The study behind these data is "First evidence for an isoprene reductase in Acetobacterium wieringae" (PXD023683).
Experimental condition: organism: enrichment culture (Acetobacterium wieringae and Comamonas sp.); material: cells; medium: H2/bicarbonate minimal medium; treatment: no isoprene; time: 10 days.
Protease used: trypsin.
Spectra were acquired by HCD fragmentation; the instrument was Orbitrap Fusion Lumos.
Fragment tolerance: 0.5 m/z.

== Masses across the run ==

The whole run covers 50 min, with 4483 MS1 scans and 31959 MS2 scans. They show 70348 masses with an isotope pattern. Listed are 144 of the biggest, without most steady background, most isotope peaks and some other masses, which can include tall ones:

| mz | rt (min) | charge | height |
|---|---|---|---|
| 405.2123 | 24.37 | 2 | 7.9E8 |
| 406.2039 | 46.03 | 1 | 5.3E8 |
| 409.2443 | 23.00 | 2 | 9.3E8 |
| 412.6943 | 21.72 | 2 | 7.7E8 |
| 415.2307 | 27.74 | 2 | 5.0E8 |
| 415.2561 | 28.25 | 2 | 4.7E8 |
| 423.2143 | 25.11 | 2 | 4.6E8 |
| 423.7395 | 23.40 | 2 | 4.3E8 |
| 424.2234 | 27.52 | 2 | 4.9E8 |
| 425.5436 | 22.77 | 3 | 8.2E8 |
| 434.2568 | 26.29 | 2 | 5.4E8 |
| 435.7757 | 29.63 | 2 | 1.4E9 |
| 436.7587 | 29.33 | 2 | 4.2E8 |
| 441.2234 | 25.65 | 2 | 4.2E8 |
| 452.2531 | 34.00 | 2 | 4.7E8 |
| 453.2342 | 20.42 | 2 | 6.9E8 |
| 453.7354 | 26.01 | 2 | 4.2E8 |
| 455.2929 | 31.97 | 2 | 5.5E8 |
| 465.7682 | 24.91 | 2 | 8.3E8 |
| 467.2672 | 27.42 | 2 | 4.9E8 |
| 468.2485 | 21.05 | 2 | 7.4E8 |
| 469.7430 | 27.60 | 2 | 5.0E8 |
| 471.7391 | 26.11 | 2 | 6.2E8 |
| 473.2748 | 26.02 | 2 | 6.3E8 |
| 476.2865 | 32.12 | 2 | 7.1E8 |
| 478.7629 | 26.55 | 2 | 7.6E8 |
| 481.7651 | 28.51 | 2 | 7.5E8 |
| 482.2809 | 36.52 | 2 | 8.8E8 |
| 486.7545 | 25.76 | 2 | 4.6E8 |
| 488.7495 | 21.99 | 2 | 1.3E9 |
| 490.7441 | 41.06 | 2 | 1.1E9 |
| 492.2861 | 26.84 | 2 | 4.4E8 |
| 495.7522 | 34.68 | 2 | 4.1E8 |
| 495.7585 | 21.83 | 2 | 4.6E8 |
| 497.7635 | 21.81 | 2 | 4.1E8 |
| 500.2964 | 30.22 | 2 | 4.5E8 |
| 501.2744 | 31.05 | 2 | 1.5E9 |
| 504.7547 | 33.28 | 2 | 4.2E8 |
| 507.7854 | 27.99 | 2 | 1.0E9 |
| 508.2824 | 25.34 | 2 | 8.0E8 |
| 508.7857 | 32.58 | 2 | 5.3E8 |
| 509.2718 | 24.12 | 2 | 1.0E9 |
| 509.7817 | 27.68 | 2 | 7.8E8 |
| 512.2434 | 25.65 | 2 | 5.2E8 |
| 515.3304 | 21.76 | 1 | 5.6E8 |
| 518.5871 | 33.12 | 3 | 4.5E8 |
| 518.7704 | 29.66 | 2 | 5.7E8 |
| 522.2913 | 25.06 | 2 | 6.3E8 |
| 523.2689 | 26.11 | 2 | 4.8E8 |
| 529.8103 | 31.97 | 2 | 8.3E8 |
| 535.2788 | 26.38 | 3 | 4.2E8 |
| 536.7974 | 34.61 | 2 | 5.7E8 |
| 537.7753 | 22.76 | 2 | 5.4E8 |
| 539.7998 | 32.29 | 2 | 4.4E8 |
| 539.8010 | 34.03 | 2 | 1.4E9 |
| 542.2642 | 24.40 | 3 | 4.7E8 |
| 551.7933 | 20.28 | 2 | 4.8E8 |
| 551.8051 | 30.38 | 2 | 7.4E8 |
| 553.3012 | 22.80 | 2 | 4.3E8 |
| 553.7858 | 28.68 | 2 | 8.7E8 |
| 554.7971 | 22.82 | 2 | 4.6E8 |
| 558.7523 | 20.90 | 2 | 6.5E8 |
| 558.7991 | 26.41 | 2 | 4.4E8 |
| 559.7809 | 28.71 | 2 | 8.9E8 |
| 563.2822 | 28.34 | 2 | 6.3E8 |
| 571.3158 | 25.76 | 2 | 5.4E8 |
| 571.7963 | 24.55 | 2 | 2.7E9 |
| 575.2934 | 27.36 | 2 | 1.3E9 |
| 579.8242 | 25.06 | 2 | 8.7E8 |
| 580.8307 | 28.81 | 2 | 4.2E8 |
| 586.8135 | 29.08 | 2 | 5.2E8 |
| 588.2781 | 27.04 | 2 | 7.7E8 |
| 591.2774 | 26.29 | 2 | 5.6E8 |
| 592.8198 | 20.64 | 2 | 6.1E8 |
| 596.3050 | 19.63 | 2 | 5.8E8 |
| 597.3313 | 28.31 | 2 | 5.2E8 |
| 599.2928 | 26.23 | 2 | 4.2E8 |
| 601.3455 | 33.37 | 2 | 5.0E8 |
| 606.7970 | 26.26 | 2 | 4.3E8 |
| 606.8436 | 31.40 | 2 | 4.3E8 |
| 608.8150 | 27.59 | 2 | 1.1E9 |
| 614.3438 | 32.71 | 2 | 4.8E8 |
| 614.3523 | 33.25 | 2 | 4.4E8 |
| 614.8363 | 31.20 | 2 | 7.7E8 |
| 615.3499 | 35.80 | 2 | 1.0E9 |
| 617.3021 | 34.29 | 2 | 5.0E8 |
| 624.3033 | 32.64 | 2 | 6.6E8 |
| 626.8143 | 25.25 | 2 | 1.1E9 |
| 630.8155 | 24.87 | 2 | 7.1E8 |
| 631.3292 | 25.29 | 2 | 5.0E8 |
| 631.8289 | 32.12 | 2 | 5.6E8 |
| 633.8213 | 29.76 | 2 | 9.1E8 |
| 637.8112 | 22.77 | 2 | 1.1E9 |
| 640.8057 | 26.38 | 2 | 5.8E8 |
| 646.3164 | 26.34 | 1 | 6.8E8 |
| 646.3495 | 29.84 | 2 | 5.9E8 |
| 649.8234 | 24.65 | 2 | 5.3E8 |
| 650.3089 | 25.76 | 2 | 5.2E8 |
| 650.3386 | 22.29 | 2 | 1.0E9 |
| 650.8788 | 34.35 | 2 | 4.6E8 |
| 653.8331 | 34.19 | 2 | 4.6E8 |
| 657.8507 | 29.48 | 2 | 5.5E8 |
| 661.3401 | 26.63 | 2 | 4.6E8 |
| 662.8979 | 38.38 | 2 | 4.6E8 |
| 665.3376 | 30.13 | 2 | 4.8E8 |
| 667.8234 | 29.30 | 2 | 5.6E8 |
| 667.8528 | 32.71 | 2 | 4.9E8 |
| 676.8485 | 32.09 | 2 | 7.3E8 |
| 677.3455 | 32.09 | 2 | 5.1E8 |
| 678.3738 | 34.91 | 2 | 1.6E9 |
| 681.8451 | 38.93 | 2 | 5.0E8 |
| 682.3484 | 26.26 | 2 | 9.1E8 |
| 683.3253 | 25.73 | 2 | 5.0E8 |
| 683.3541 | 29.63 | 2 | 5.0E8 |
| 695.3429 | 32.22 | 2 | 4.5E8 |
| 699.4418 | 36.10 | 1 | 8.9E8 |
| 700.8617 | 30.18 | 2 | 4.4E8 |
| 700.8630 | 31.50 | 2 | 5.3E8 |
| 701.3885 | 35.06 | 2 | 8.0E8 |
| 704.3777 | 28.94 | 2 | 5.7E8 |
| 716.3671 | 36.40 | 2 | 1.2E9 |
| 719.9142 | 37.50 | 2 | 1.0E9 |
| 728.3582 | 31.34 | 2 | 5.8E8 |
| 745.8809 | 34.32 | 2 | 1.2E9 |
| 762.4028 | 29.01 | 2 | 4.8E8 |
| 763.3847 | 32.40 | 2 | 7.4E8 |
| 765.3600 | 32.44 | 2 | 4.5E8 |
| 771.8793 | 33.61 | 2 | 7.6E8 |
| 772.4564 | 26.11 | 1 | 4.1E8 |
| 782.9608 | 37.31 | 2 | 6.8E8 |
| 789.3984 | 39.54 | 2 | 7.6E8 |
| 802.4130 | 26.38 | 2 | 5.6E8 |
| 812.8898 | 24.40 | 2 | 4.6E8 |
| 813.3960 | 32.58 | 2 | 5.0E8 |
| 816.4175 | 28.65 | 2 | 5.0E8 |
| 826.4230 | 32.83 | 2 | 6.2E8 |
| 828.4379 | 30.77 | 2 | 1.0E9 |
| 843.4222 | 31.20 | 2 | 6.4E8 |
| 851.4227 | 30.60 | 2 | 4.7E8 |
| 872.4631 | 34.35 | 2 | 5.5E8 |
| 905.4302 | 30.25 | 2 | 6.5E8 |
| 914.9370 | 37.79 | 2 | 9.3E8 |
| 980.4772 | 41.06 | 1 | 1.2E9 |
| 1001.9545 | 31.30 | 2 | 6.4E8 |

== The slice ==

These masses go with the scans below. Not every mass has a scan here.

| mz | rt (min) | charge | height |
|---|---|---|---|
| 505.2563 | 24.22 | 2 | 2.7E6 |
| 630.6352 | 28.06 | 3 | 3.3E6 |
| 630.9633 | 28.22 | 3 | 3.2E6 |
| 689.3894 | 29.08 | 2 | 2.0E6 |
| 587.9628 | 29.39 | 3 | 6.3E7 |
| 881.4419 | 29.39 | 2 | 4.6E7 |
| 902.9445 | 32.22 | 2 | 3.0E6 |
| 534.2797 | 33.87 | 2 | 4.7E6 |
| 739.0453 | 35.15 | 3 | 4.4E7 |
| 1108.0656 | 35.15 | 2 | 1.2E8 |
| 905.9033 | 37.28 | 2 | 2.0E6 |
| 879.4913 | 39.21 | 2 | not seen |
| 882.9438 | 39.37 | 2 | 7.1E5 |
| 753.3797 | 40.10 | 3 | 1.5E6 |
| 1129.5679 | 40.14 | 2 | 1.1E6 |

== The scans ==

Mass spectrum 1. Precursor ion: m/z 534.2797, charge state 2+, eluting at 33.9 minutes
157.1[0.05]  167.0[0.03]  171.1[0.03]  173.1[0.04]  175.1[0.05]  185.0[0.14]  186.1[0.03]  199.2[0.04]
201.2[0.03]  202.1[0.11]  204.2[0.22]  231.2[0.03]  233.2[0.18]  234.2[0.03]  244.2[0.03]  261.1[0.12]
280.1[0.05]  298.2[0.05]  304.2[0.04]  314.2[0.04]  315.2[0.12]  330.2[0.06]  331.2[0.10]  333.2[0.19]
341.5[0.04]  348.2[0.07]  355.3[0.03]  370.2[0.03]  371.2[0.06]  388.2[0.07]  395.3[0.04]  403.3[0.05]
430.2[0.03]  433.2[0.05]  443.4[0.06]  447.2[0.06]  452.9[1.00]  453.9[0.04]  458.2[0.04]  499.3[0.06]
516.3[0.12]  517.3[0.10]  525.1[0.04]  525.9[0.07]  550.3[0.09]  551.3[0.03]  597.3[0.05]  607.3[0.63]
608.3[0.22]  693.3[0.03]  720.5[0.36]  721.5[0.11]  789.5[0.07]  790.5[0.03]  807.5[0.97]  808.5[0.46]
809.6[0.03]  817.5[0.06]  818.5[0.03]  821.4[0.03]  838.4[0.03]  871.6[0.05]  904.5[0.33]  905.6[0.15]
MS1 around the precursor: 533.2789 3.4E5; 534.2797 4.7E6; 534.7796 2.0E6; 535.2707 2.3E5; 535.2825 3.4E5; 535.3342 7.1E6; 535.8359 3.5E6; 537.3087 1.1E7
Assigned peaks: 175.1 y1+ | 304.2 y2+ | 403.3 y3+ | 550.3 y4+ | 607.3 y5+ | 720.5 y6+ | 807.5 y7+ | 904.5 y8+ | 452.9 y8++ | 261.1 b2+ | 348.2 b3+ | 157.1 y1-H2O+ | 789.5 y7-H2O+ | 330.2 b3-H2O+ | 331.2 b3-NH3+ | 233.2 a2+ | 433.2 a4+ | 551.3 y4+ iso1 | 608.3 y5+ iso1 | 721.5 y6+ iso1 | 808.5 y7+ iso1 | 905.6 y8+ iso1
Leading candidate: YPSLGFVER
Confidence in the match: confident, 99%

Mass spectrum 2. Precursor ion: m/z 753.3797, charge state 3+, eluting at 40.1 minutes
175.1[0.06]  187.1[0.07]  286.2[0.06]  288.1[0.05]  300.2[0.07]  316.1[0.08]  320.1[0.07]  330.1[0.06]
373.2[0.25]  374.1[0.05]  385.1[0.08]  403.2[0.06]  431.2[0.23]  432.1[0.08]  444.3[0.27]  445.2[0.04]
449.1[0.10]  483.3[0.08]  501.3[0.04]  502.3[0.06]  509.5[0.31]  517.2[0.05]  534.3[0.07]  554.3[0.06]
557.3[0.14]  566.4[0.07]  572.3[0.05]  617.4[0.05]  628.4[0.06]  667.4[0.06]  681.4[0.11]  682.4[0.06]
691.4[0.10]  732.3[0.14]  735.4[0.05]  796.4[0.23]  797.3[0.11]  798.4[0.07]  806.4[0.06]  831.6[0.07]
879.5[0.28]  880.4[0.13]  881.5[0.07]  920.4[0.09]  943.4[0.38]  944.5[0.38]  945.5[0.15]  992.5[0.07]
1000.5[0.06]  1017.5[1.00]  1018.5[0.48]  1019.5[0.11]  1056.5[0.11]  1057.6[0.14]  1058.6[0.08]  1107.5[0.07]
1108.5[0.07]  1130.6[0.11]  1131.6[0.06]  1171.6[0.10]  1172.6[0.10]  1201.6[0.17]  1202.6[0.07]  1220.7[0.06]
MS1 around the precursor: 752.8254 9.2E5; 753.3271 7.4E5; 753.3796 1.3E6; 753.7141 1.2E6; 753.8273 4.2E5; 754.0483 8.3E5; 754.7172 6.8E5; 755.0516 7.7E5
Assigned peaks: 175.1 y1+ | 691.4 y6+ | 806.4 y7+ | 920.4 y8+ | 1017.5 y9+ | 509.5 y9++ | 1130.6 y10+ | 1201.6 y11+ | 943.4 y19++ | 373.2 b3+ | 444.3 b4+ | 557.3 b5+ | 628.4 b6+ | 944.5 b10+ | 572.3 y5-H2O+ | 1000.5 y9-NH3+ | 1057.6 b11+ or y21++ | 374.1 b3+ iso1 | 445.2 b4+ iso1 | 945.5 b10+ iso1 | 1018.5 y9+ iso1 | 1131.6 y10+ iso1 | 1202.6 y11+ iso1
Leading candidate: [Carbamyl]-TLDAIASGATIAIPNDTTNEAR
Confidence in the match: fairly confident, 90%

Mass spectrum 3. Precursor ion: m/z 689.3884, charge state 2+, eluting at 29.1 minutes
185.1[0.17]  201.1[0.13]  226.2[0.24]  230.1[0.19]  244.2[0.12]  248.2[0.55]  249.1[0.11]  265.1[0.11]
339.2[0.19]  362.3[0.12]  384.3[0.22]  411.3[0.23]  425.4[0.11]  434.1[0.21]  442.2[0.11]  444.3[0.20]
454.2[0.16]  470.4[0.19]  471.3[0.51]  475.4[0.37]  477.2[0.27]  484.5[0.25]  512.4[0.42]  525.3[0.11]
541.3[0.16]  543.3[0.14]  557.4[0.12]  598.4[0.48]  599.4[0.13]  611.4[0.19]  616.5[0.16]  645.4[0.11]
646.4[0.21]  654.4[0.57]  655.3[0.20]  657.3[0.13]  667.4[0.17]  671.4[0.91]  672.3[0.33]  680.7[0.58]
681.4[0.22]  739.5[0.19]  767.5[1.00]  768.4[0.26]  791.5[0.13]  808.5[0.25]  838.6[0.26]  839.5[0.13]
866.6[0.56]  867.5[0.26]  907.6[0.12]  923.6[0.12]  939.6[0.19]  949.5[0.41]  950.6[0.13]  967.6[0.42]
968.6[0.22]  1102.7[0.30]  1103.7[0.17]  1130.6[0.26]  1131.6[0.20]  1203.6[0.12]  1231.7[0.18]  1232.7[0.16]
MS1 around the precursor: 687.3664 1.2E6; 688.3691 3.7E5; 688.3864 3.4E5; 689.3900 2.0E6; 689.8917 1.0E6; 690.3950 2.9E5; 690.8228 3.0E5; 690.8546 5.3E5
Assigned peaks: 248.2 y2+ | 411.3 y3+ | 512.4 y4+ | 611.4 y5+ | 654.4 b6+ | 767.5 b7+ | 866.6 b8+ | 967.6 b9+ | 484.5 b9++ | 1130.6 b10+ | 1231.7 b11+ | 616.5 b11++ | 230.1 y2-H2O+ | 949.5 b9-H2O+ | 739.5 a7+ | 939.6 a9+ | 680.7 p-H2O++ | 655.3 b6+ iso1 | 768.4 b7+ iso1 | 867.5 b8+ iso1 | 968.6 b9+ iso1 | 1131.6 b10+ iso1 | 1232.7 b11+ iso1
Leading candidate: REISPAIVTYTK
Confidence in the match: fairly confident, 95%

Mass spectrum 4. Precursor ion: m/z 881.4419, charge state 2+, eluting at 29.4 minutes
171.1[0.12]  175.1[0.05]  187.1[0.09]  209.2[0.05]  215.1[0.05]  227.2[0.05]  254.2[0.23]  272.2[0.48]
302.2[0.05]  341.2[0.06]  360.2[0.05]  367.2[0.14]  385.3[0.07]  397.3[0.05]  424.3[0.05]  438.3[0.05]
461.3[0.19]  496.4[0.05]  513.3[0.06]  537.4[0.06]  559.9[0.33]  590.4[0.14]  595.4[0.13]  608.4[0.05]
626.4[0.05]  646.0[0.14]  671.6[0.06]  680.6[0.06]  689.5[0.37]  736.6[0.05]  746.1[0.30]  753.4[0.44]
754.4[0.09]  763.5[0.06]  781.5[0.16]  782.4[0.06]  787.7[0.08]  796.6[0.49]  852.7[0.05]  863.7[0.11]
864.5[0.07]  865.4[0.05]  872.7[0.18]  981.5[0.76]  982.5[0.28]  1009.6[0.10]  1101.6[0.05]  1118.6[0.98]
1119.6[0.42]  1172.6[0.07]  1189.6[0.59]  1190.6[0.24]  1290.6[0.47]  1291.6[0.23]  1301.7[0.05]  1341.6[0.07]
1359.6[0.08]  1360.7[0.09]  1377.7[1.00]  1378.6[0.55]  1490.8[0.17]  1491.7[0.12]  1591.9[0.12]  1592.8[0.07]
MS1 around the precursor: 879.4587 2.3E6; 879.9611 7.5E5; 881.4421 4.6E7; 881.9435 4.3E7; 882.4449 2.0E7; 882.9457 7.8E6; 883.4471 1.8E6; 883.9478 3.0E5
Assigned peaks: 175.1 y1+ | 360.2 y3+ | 461.3 y4+ | 590.4 y5+ | 753.4 y6+ | 981.5 y8+ | 1118.6 y9+ | 559.9 y9++ | 1189.6 y10+ | 595.4 y10++ | 1290.6 y11+ | 646.0 y11++ | 1377.7 y12+ | 689.5 y12++ | 1490.8 y13+ | 746.1 y13++ | 1591.9 y14+ | 796.6 y14++ | 171.1 b2+ | 272.2 b3+ | 385.3 b4+ | 781.5 b8+ | 1009.6 b10+ | 1301.7 b12+ | 1101.6 y9-NH3+ | 1359.6 y12-H2O+ | 1360.7 y12-NH3+ | 254.2 b3-H2O+ | 367.2 b4-H2O+ | 626.4 b7-H2O+ | 763.5 b8-H2O+ | 872.7 p-H2O++ | 754.4 y6+ iso1 | 782.4 b8+ iso1 | 982.5 y8+ iso1 | 1119.6 y9+ iso1 | 1190.6 y10+ iso1 | 1291.6 y11+ iso1 | 1378.6 y12+ iso1 | 1491.7 y13+ iso1 | 1592.8 y14+ iso1
Leading candidate: GITISTAHVEYETANR
Confidence in the match: confident, 99%

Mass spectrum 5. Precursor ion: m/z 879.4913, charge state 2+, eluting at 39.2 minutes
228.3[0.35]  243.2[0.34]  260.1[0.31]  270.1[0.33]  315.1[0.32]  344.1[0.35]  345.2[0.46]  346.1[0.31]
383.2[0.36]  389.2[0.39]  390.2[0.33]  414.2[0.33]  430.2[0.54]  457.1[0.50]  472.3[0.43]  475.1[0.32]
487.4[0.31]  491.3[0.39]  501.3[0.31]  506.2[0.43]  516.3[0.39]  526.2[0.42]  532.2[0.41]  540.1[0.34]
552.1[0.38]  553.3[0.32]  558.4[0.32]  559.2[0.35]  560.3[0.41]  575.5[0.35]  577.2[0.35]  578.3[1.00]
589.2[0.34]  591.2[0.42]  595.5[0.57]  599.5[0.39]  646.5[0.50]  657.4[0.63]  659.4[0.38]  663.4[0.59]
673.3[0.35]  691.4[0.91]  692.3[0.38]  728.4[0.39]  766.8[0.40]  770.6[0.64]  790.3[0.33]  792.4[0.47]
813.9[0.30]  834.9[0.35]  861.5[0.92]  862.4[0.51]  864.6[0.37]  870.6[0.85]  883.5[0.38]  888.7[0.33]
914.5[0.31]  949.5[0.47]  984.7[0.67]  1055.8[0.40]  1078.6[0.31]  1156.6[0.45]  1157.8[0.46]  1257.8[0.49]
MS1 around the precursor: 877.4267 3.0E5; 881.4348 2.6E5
Assigned peaks: 657.4 y6+ | 770.6 y7+ | 883.5 y8+ | 984.7 y9+ | 1055.8 y10+ | 1156.6 y11+ | 1257.8 y12+ | 228.3 b3+ | 501.3 b6+ | 870.6 p-H2O++
Leading candidate: VAGDGTTTATLLAQAIVR
Confidence in the match: fairly confident, 90%

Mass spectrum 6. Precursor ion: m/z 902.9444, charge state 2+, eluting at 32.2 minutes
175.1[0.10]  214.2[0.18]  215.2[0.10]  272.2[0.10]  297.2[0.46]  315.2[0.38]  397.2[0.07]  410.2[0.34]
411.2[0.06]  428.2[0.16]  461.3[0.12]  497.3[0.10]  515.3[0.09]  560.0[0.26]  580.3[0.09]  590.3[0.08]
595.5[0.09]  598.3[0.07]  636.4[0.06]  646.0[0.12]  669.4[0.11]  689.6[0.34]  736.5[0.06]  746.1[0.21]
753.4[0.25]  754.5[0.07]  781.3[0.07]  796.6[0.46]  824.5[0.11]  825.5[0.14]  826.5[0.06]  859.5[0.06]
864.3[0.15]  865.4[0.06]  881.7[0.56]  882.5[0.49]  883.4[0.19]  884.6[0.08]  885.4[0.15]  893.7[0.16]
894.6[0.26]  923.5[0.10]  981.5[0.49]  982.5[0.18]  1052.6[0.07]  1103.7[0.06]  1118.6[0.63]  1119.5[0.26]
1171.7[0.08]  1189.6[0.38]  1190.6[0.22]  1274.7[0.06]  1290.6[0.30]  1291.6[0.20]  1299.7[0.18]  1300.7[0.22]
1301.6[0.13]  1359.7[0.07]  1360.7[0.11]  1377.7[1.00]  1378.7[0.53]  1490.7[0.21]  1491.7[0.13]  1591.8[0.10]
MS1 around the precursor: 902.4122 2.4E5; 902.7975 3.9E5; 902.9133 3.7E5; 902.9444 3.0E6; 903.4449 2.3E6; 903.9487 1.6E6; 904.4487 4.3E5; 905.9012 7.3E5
Compared with scan 4, the neutral mass is about 43.00 Da heavier. The peaks in common include that scan's y11+, y11++, y12+, y12++, y13+, y13++, y14+ and y14++. Shifted by that mass: scan 4's b2+ to 214.2, b3+ to 315.2, b4+ to 428.2, b8+ to 824.5, b10+ to 1052.6.
Assigned peaks: 175.1 y1+ | 461.3 y4+ | 590.3 y5+ | 753.4 y6+ | 882.5 y7+ | 981.5 y8+ | 1118.6 y9+ | 560.0 y9++ | 1189.6 y10+ | 595.5 y10++ | 1290.6 y11+ | 646.0 y11++ | 1377.7 y12+ | 689.6 y12++ | 1490.7 y13+ | 746.1 y13++ | 1591.8 y14+ | 796.6 y14++ | 214.2 b2+ | 315.2 b3+ | 428.2 b4+ | 515.3 b5+ | 824.5 b8+ | 923.5 b9+ | 1052.6 b10+ | 272.2 y2-NH3+ | 736.5 y6-NH3+ | 864.3 y7-H2O+ | 1171.7 y10-H2O+ | 1359.7 y12-H2O+ | 1360.7 y12-NH3+ | 297.2 b3-H2O+ | 410.2 b4-H2O+ | 497.3 b5-H2O+ | 598.3 b6-H2O+ | 669.4 b7-H2O+ | 754.5 y6+ iso1 | 883.4 y7+ iso1 | 982.5 y8+ iso1 | 1119.5 y9+ iso1 | 1190.6 y10+ iso1 | 1291.6 y11+ iso1 | 1378.7 y12+ iso1 | 1491.7 y13+ iso1
Leading candidate: [Carbamyl]-GITISTAHVEYETANR
Confidence in the match: fairly confident, 85%

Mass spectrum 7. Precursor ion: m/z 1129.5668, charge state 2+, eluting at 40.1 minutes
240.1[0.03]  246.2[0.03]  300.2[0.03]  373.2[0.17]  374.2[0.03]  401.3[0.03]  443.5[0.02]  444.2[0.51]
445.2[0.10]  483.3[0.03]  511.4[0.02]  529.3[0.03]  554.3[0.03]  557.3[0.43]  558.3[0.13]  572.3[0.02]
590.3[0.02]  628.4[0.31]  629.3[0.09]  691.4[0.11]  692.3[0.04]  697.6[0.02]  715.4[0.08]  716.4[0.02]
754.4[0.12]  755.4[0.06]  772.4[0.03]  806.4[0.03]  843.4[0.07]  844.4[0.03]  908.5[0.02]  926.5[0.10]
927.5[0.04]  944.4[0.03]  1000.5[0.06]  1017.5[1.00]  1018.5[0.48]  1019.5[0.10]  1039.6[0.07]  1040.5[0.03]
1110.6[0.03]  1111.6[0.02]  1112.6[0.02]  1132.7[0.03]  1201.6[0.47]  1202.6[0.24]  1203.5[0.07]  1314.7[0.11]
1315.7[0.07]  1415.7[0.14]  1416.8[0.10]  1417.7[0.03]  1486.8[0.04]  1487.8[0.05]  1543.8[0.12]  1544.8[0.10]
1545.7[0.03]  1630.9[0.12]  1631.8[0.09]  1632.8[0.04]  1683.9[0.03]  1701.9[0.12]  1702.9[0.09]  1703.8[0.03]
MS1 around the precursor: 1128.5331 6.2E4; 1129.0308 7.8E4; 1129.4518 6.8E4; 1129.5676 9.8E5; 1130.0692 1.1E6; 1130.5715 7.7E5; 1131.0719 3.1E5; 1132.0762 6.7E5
The same neutral mass as scan 2, in a different charge state and at about the same time. Recurring here: scan 2's b4+, b5+, b6+, b10+, y6+, y7+, y9+ and y11+.
Assigned peaks: 246.2 y2+ | 590.3 y5+ | 691.4 y6+ | 806.4 y7+ | 1017.5 y9+ | 1201.6 y11+ | 1314.7 y12+ | 1415.7 y13+ | 1486.8 y14+ | 1543.8 y15+ | 1630.9 y16+ | 1701.9 y17+ | 373.2 b3+ | 444.2 b4+ | 557.3 b5+ | 628.4 b6+ | 715.4 b7+ | 772.4 b8+ | 843.4 b9+ | 944.4 b10+ | 572.3 y5-H2O+ | 1000.5 y9-NH3+ | 1683.9 y17-H2O+ | 240.1 b2-H2O+ | 697.6 b7-H2O+ | 754.4 b8-H2O+ | 926.5 b10-H2O+ | 1039.6 b11-H2O+ | 1110.6 b12-H2O+ | 529.3 a5+ | 374.2 b3+ iso1 | 445.2 b4+ iso1 | 558.3 b5+ iso1 | 629.3 b6+ iso1 | 692.3 y6+ iso1 | 716.4 b7+ iso1 | 844.4 b9+ iso1 | 1018.5 y9+ iso1 | 1040.5 b11-H2O+ iso1 | 1202.6 y11+ iso1 | 1315.7 y12+ iso1 | 1416.8 y13+ iso1 | 1487.8 y14+ iso1 | 1544.8 y15+ iso1 | 1631.8 y16+ iso1 | 1702.9 y17+ iso1
Leading candidate: [Carbamyl]-TLDAIASGATIAIPNDTTNEAR
Confidence in the match: fairly confident, 90%

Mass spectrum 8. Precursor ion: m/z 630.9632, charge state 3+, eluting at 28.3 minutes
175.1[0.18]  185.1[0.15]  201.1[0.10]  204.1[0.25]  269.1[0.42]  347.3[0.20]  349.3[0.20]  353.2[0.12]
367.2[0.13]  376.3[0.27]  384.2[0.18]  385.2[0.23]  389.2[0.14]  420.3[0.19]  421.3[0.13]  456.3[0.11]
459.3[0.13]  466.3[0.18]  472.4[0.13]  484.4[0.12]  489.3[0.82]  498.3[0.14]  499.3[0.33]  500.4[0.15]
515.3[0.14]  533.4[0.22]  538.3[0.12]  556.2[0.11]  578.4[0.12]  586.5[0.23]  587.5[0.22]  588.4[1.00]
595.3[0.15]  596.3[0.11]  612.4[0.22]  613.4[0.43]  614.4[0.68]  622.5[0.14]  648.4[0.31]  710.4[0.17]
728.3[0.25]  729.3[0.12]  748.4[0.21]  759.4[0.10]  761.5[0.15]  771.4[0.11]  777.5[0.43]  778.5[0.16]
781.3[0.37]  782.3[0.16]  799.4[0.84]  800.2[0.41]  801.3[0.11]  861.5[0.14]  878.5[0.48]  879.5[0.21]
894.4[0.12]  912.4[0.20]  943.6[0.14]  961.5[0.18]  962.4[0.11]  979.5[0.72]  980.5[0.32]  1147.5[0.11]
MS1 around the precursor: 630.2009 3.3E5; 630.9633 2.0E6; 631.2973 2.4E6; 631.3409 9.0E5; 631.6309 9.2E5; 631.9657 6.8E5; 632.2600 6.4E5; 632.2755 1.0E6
Assigned peaks: 349.3 y3+ | 175.1 y3++ | 420.3 y4+ | 533.4 y5+ | 648.4 y6+ | 777.5 y7+ | 389.2 y7++ | 878.5 y8+ | 979.5 y9+ | 588.4 y17+++ | 556.2 b5+ | 728.3 b7+ | 799.4 b8+ | 912.4 b9+ | 622.5 b12++ | 961.5 y9-H2O+ | 710.4 b7-H2O+ | 781.3 b8-H2O+ | 894.4 b9-H2O+ | 498.3 b10-H2O++ | 613.4 b12-H2O++ | 771.4 a8+ | 729.3 b7+ iso1 | 778.5 y7+ iso1 | 800.2 b8+ iso1 | 879.5 y8+ iso1 | 962.4 y9-H2O+ iso1 | 980.5 y9+ iso1
Leading candidate: EHGTMN[Deamidated]GAITTEDIATTK
Confidence in the match: fairly confident, 95%

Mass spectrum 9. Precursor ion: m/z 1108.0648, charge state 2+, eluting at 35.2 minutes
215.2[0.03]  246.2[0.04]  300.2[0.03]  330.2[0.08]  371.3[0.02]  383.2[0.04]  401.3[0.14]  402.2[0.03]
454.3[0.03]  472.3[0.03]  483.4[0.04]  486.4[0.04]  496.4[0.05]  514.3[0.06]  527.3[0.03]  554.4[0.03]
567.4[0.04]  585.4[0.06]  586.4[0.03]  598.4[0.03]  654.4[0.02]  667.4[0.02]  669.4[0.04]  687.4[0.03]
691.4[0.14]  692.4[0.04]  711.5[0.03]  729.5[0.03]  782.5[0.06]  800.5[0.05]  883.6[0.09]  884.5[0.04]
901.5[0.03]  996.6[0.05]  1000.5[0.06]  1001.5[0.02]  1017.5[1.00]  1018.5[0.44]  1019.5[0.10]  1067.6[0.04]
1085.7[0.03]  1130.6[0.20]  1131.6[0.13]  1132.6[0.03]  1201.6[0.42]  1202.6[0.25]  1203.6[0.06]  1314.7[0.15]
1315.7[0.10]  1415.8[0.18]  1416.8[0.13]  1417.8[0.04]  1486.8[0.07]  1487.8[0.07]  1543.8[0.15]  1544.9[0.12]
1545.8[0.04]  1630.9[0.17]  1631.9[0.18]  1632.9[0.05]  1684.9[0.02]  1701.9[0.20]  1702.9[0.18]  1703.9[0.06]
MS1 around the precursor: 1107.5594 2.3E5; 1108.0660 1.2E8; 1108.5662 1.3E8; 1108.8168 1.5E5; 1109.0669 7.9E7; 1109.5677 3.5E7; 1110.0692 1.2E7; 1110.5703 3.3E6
Against scan 2, the neutral mass is about 43.00 Da lighter. Recurring here: scan 2's y6+, y9+, y10+ and y11+. Shifted by that mass: scan 2's b3+ to 330.2, b4+ to 401.3, b5+ to 514.3, b6+ to 585.4, b10+ to 901.5.
Assigned peaks: 246.2 y2+ | 691.4 y6+ | 1017.5 y9+ | 1130.6 y10+ | 1201.6 y11+ | 1314.7 y12+ | 1415.8 y13+ | 1486.8 y14+ | 1543.8 y15+ | 1630.9 y16+ | 1701.9 y17+ | 215.2 b2+ | 330.2 b3+ | 401.3 b4+ | 514.3 b5+ | 585.4 b6+ | 729.5 b8+ | 800.5 b9+ | 901.5 b10+ | 1085.7 b12+ | 472.3 y4-NH3+ | 1000.5 y9-NH3+ | 1684.9 y17-NH3+ | 383.2 b4-H2O+ | 496.4 b5-H2O+ | 567.4 b6-H2O+ | 654.4 b7-H2O+ | 711.5 b8-H2O+ | 782.5 b9-H2O+ | 883.6 b10-H2O+ | 996.6 b11-H2O+ | 1067.6 b12-H2O+ | 486.4 a5+ | 402.2 b4+ iso1 | 586.4 b6+ iso1 | 692.4 y6+ iso1 | 1001.5 y9-NH3+ iso1 | 1018.5 y9+ iso1 | 1131.6 y10+ iso1 | 1202.6 y11+ iso1 | 1315.7 y12+ iso1 | 1416.8 y13+ iso1 | 1487.8 y14+ iso1 | 1544.9 y15+ iso1 | 1631.9 y16+ iso1 | 1702.9 y17+ iso1
Leading candidate: TLDAIASGATIAIPNDTTNEAR
Confidence in the match: confident, 99%

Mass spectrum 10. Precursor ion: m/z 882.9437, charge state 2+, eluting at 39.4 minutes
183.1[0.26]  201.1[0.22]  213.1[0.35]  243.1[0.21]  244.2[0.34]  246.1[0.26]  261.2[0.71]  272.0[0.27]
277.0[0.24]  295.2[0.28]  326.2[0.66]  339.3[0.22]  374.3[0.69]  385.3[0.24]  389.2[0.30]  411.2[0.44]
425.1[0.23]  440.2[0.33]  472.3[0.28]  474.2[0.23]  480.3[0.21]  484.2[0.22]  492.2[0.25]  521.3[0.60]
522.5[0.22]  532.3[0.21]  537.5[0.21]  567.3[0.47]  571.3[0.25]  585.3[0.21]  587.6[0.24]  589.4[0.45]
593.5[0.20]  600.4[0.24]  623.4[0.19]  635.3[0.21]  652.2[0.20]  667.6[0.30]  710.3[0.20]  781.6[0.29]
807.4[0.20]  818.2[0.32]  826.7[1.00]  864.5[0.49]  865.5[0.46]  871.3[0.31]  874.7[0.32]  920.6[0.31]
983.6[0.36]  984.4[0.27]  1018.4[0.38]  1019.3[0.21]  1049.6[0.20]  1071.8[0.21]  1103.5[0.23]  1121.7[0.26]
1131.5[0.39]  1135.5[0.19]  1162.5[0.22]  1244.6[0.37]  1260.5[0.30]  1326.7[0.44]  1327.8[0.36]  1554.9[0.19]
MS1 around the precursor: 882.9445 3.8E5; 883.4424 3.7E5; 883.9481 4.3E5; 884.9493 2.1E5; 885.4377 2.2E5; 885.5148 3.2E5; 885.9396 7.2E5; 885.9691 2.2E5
Assigned peaks: 261.2 y2+ | 374.3 y3+ | 521.3 y4+ | 781.6 y6+ | 983.6 y8+ | 492.2 y8++ | 1326.7 y11+ | 1554.9 y13+ | 826.7 y14++ | 326.2 b3+ | 667.6 b6+ | 1131.5 b10+ | 1244.6 b11+ | 243.1 y2-H2O+ | 244.2 y2-NH3+ | 183.1 a2+ | 1327.8 y11+ iso1
Leading candidate: IPDINNDSDFLFLNK
Confidence in the match: confident, 99%

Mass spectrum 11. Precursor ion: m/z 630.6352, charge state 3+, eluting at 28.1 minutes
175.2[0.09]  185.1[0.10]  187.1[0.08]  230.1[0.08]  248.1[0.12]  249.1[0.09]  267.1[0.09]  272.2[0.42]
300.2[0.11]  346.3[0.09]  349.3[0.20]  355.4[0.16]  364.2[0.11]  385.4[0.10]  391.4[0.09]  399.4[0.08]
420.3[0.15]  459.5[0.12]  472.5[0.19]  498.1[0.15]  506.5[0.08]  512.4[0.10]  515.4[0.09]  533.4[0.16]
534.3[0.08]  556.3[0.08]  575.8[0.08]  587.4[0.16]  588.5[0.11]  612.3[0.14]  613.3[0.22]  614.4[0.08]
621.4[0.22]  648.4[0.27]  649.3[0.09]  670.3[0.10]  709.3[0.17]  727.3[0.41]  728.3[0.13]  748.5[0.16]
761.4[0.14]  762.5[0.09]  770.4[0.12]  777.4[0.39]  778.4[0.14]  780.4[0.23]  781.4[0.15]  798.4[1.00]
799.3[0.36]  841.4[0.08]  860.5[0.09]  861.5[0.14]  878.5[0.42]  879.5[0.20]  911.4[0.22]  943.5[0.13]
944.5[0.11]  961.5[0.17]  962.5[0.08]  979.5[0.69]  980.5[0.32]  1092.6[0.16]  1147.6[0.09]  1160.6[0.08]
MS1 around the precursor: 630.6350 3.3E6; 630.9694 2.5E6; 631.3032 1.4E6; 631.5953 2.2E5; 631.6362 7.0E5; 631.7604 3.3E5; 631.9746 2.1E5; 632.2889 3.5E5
Compared with scan 8, this peptide measures about 0.98 Da lighter. Recurring here: that scan's y3+, y3++, y4+, y5+, y6+, y7+, y8+ and y9+.
Assigned peaks: 248.1 y2+ | 349.3 y3+ | 175.2 y3++ | 420.3 y4+ | 533.4 y5+ | 648.4 y6+ | 777.4 y7+ | 878.5 y8+ | 979.5 y9+ | 1092.6 y10+ | 267.1 b2+ | 556.3 b5+ | 670.3 b6+ | 727.3 b7+ | 364.2 b7++ | 798.4 b8+ | 911.4 b9+ | 506.5 b10++ | 860.5 y8-H2O+ | 861.5 y8-NH3+ | 961.5 y9-H2O+ | 709.3 b7-H2O+ | 780.4 b8-H2O+ | 770.4 a8+ | 649.3 y6+ iso1 | 728.3 b7+ iso1 | 778.4 y7+ iso1 | 799.3 b8+ iso1 | 879.5 y8+ iso1 | 980.5 y9+ iso1
Leading candidate: EHGTMNGAITTEDIATTK
Confidence in the match: confident, 99%

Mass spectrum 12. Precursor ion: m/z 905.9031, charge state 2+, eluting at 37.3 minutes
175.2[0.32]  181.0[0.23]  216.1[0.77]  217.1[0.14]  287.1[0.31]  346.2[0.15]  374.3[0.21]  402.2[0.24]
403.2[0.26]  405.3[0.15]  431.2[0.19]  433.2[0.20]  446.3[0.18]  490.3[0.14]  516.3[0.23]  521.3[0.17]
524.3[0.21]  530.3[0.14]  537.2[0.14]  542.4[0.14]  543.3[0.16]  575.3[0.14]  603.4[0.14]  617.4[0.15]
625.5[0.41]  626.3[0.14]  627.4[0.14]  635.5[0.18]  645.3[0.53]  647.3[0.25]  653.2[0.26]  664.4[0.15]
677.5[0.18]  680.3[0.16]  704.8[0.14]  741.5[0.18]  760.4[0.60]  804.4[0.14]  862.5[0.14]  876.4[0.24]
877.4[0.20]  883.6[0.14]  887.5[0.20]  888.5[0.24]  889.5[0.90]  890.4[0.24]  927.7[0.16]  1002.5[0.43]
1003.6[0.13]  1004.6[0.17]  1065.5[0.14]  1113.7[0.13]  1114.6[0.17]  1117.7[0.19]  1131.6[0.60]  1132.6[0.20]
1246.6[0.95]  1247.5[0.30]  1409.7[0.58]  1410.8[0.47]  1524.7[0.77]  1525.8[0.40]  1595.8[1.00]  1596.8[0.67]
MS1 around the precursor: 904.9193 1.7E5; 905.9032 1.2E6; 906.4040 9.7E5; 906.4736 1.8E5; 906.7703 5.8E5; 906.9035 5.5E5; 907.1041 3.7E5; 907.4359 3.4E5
Assigned peaks: 175.2 y1+ | 403.2 y3+ | 516.3 y4+ | 645.3 y5+ | 760.4 y6+ | 889.5 y7+ | 1002.5 y8+ | 1131.6 y9+ | 1246.6 y10+ | 1409.7 y11+ | 1524.7 y12+ | 1595.8 y13+ | 862.5 y14++ | 216.1 b2+ | 287.1 b3+ | 402.2 b4+ | 680.3 b6+ | 627.4 y5-H2O+ | 1114.6 y9-NH3+ | 537.2 a5+ | 890.4 y7+ iso1 | 1003.6 y8+ iso1 | 1132.6 y9+ iso1 | 1247.5 y10+ iso1 | 1410.8 y11+ iso1 | 1525.8 y12+ iso1 | 1596.8 y13+ iso1
Leading candidate: SQADYDELEDELLDR
Confidence in the match: confident, 99%

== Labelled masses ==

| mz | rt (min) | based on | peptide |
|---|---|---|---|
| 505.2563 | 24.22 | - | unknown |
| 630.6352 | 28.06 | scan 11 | EHGTMNGAITTEDIATTK |
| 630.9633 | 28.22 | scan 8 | EHGTMN[Deamidated]GAITTEDIATTK |
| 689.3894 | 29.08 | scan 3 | REISPAIVTYTK |
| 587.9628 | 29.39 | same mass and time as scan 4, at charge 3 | GITISTAHVEYETANR |
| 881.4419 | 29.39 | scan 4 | GITISTAHVEYETANR |
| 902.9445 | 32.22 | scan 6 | [Carbamyl]-GITISTAHVEYETANR |
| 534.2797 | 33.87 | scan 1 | YPSLGFVER |
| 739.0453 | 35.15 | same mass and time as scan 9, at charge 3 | TLDAIASGATIAIPNDTTNEAR |
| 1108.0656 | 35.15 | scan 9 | TLDAIASGATIAIPNDTTNEAR |
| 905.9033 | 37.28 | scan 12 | SQADYDELEDELLDR |
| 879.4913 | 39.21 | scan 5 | VAGDGTTTATLLAQAIVR |
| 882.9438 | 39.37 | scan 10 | IPDINNDSDFLFLNK |
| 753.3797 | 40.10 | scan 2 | [Carbamyl]-TLDAIASGATIAIPNDTTNEAR |
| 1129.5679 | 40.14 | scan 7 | [Carbamyl]-TLDAIASGATIAIPNDTTNEAR |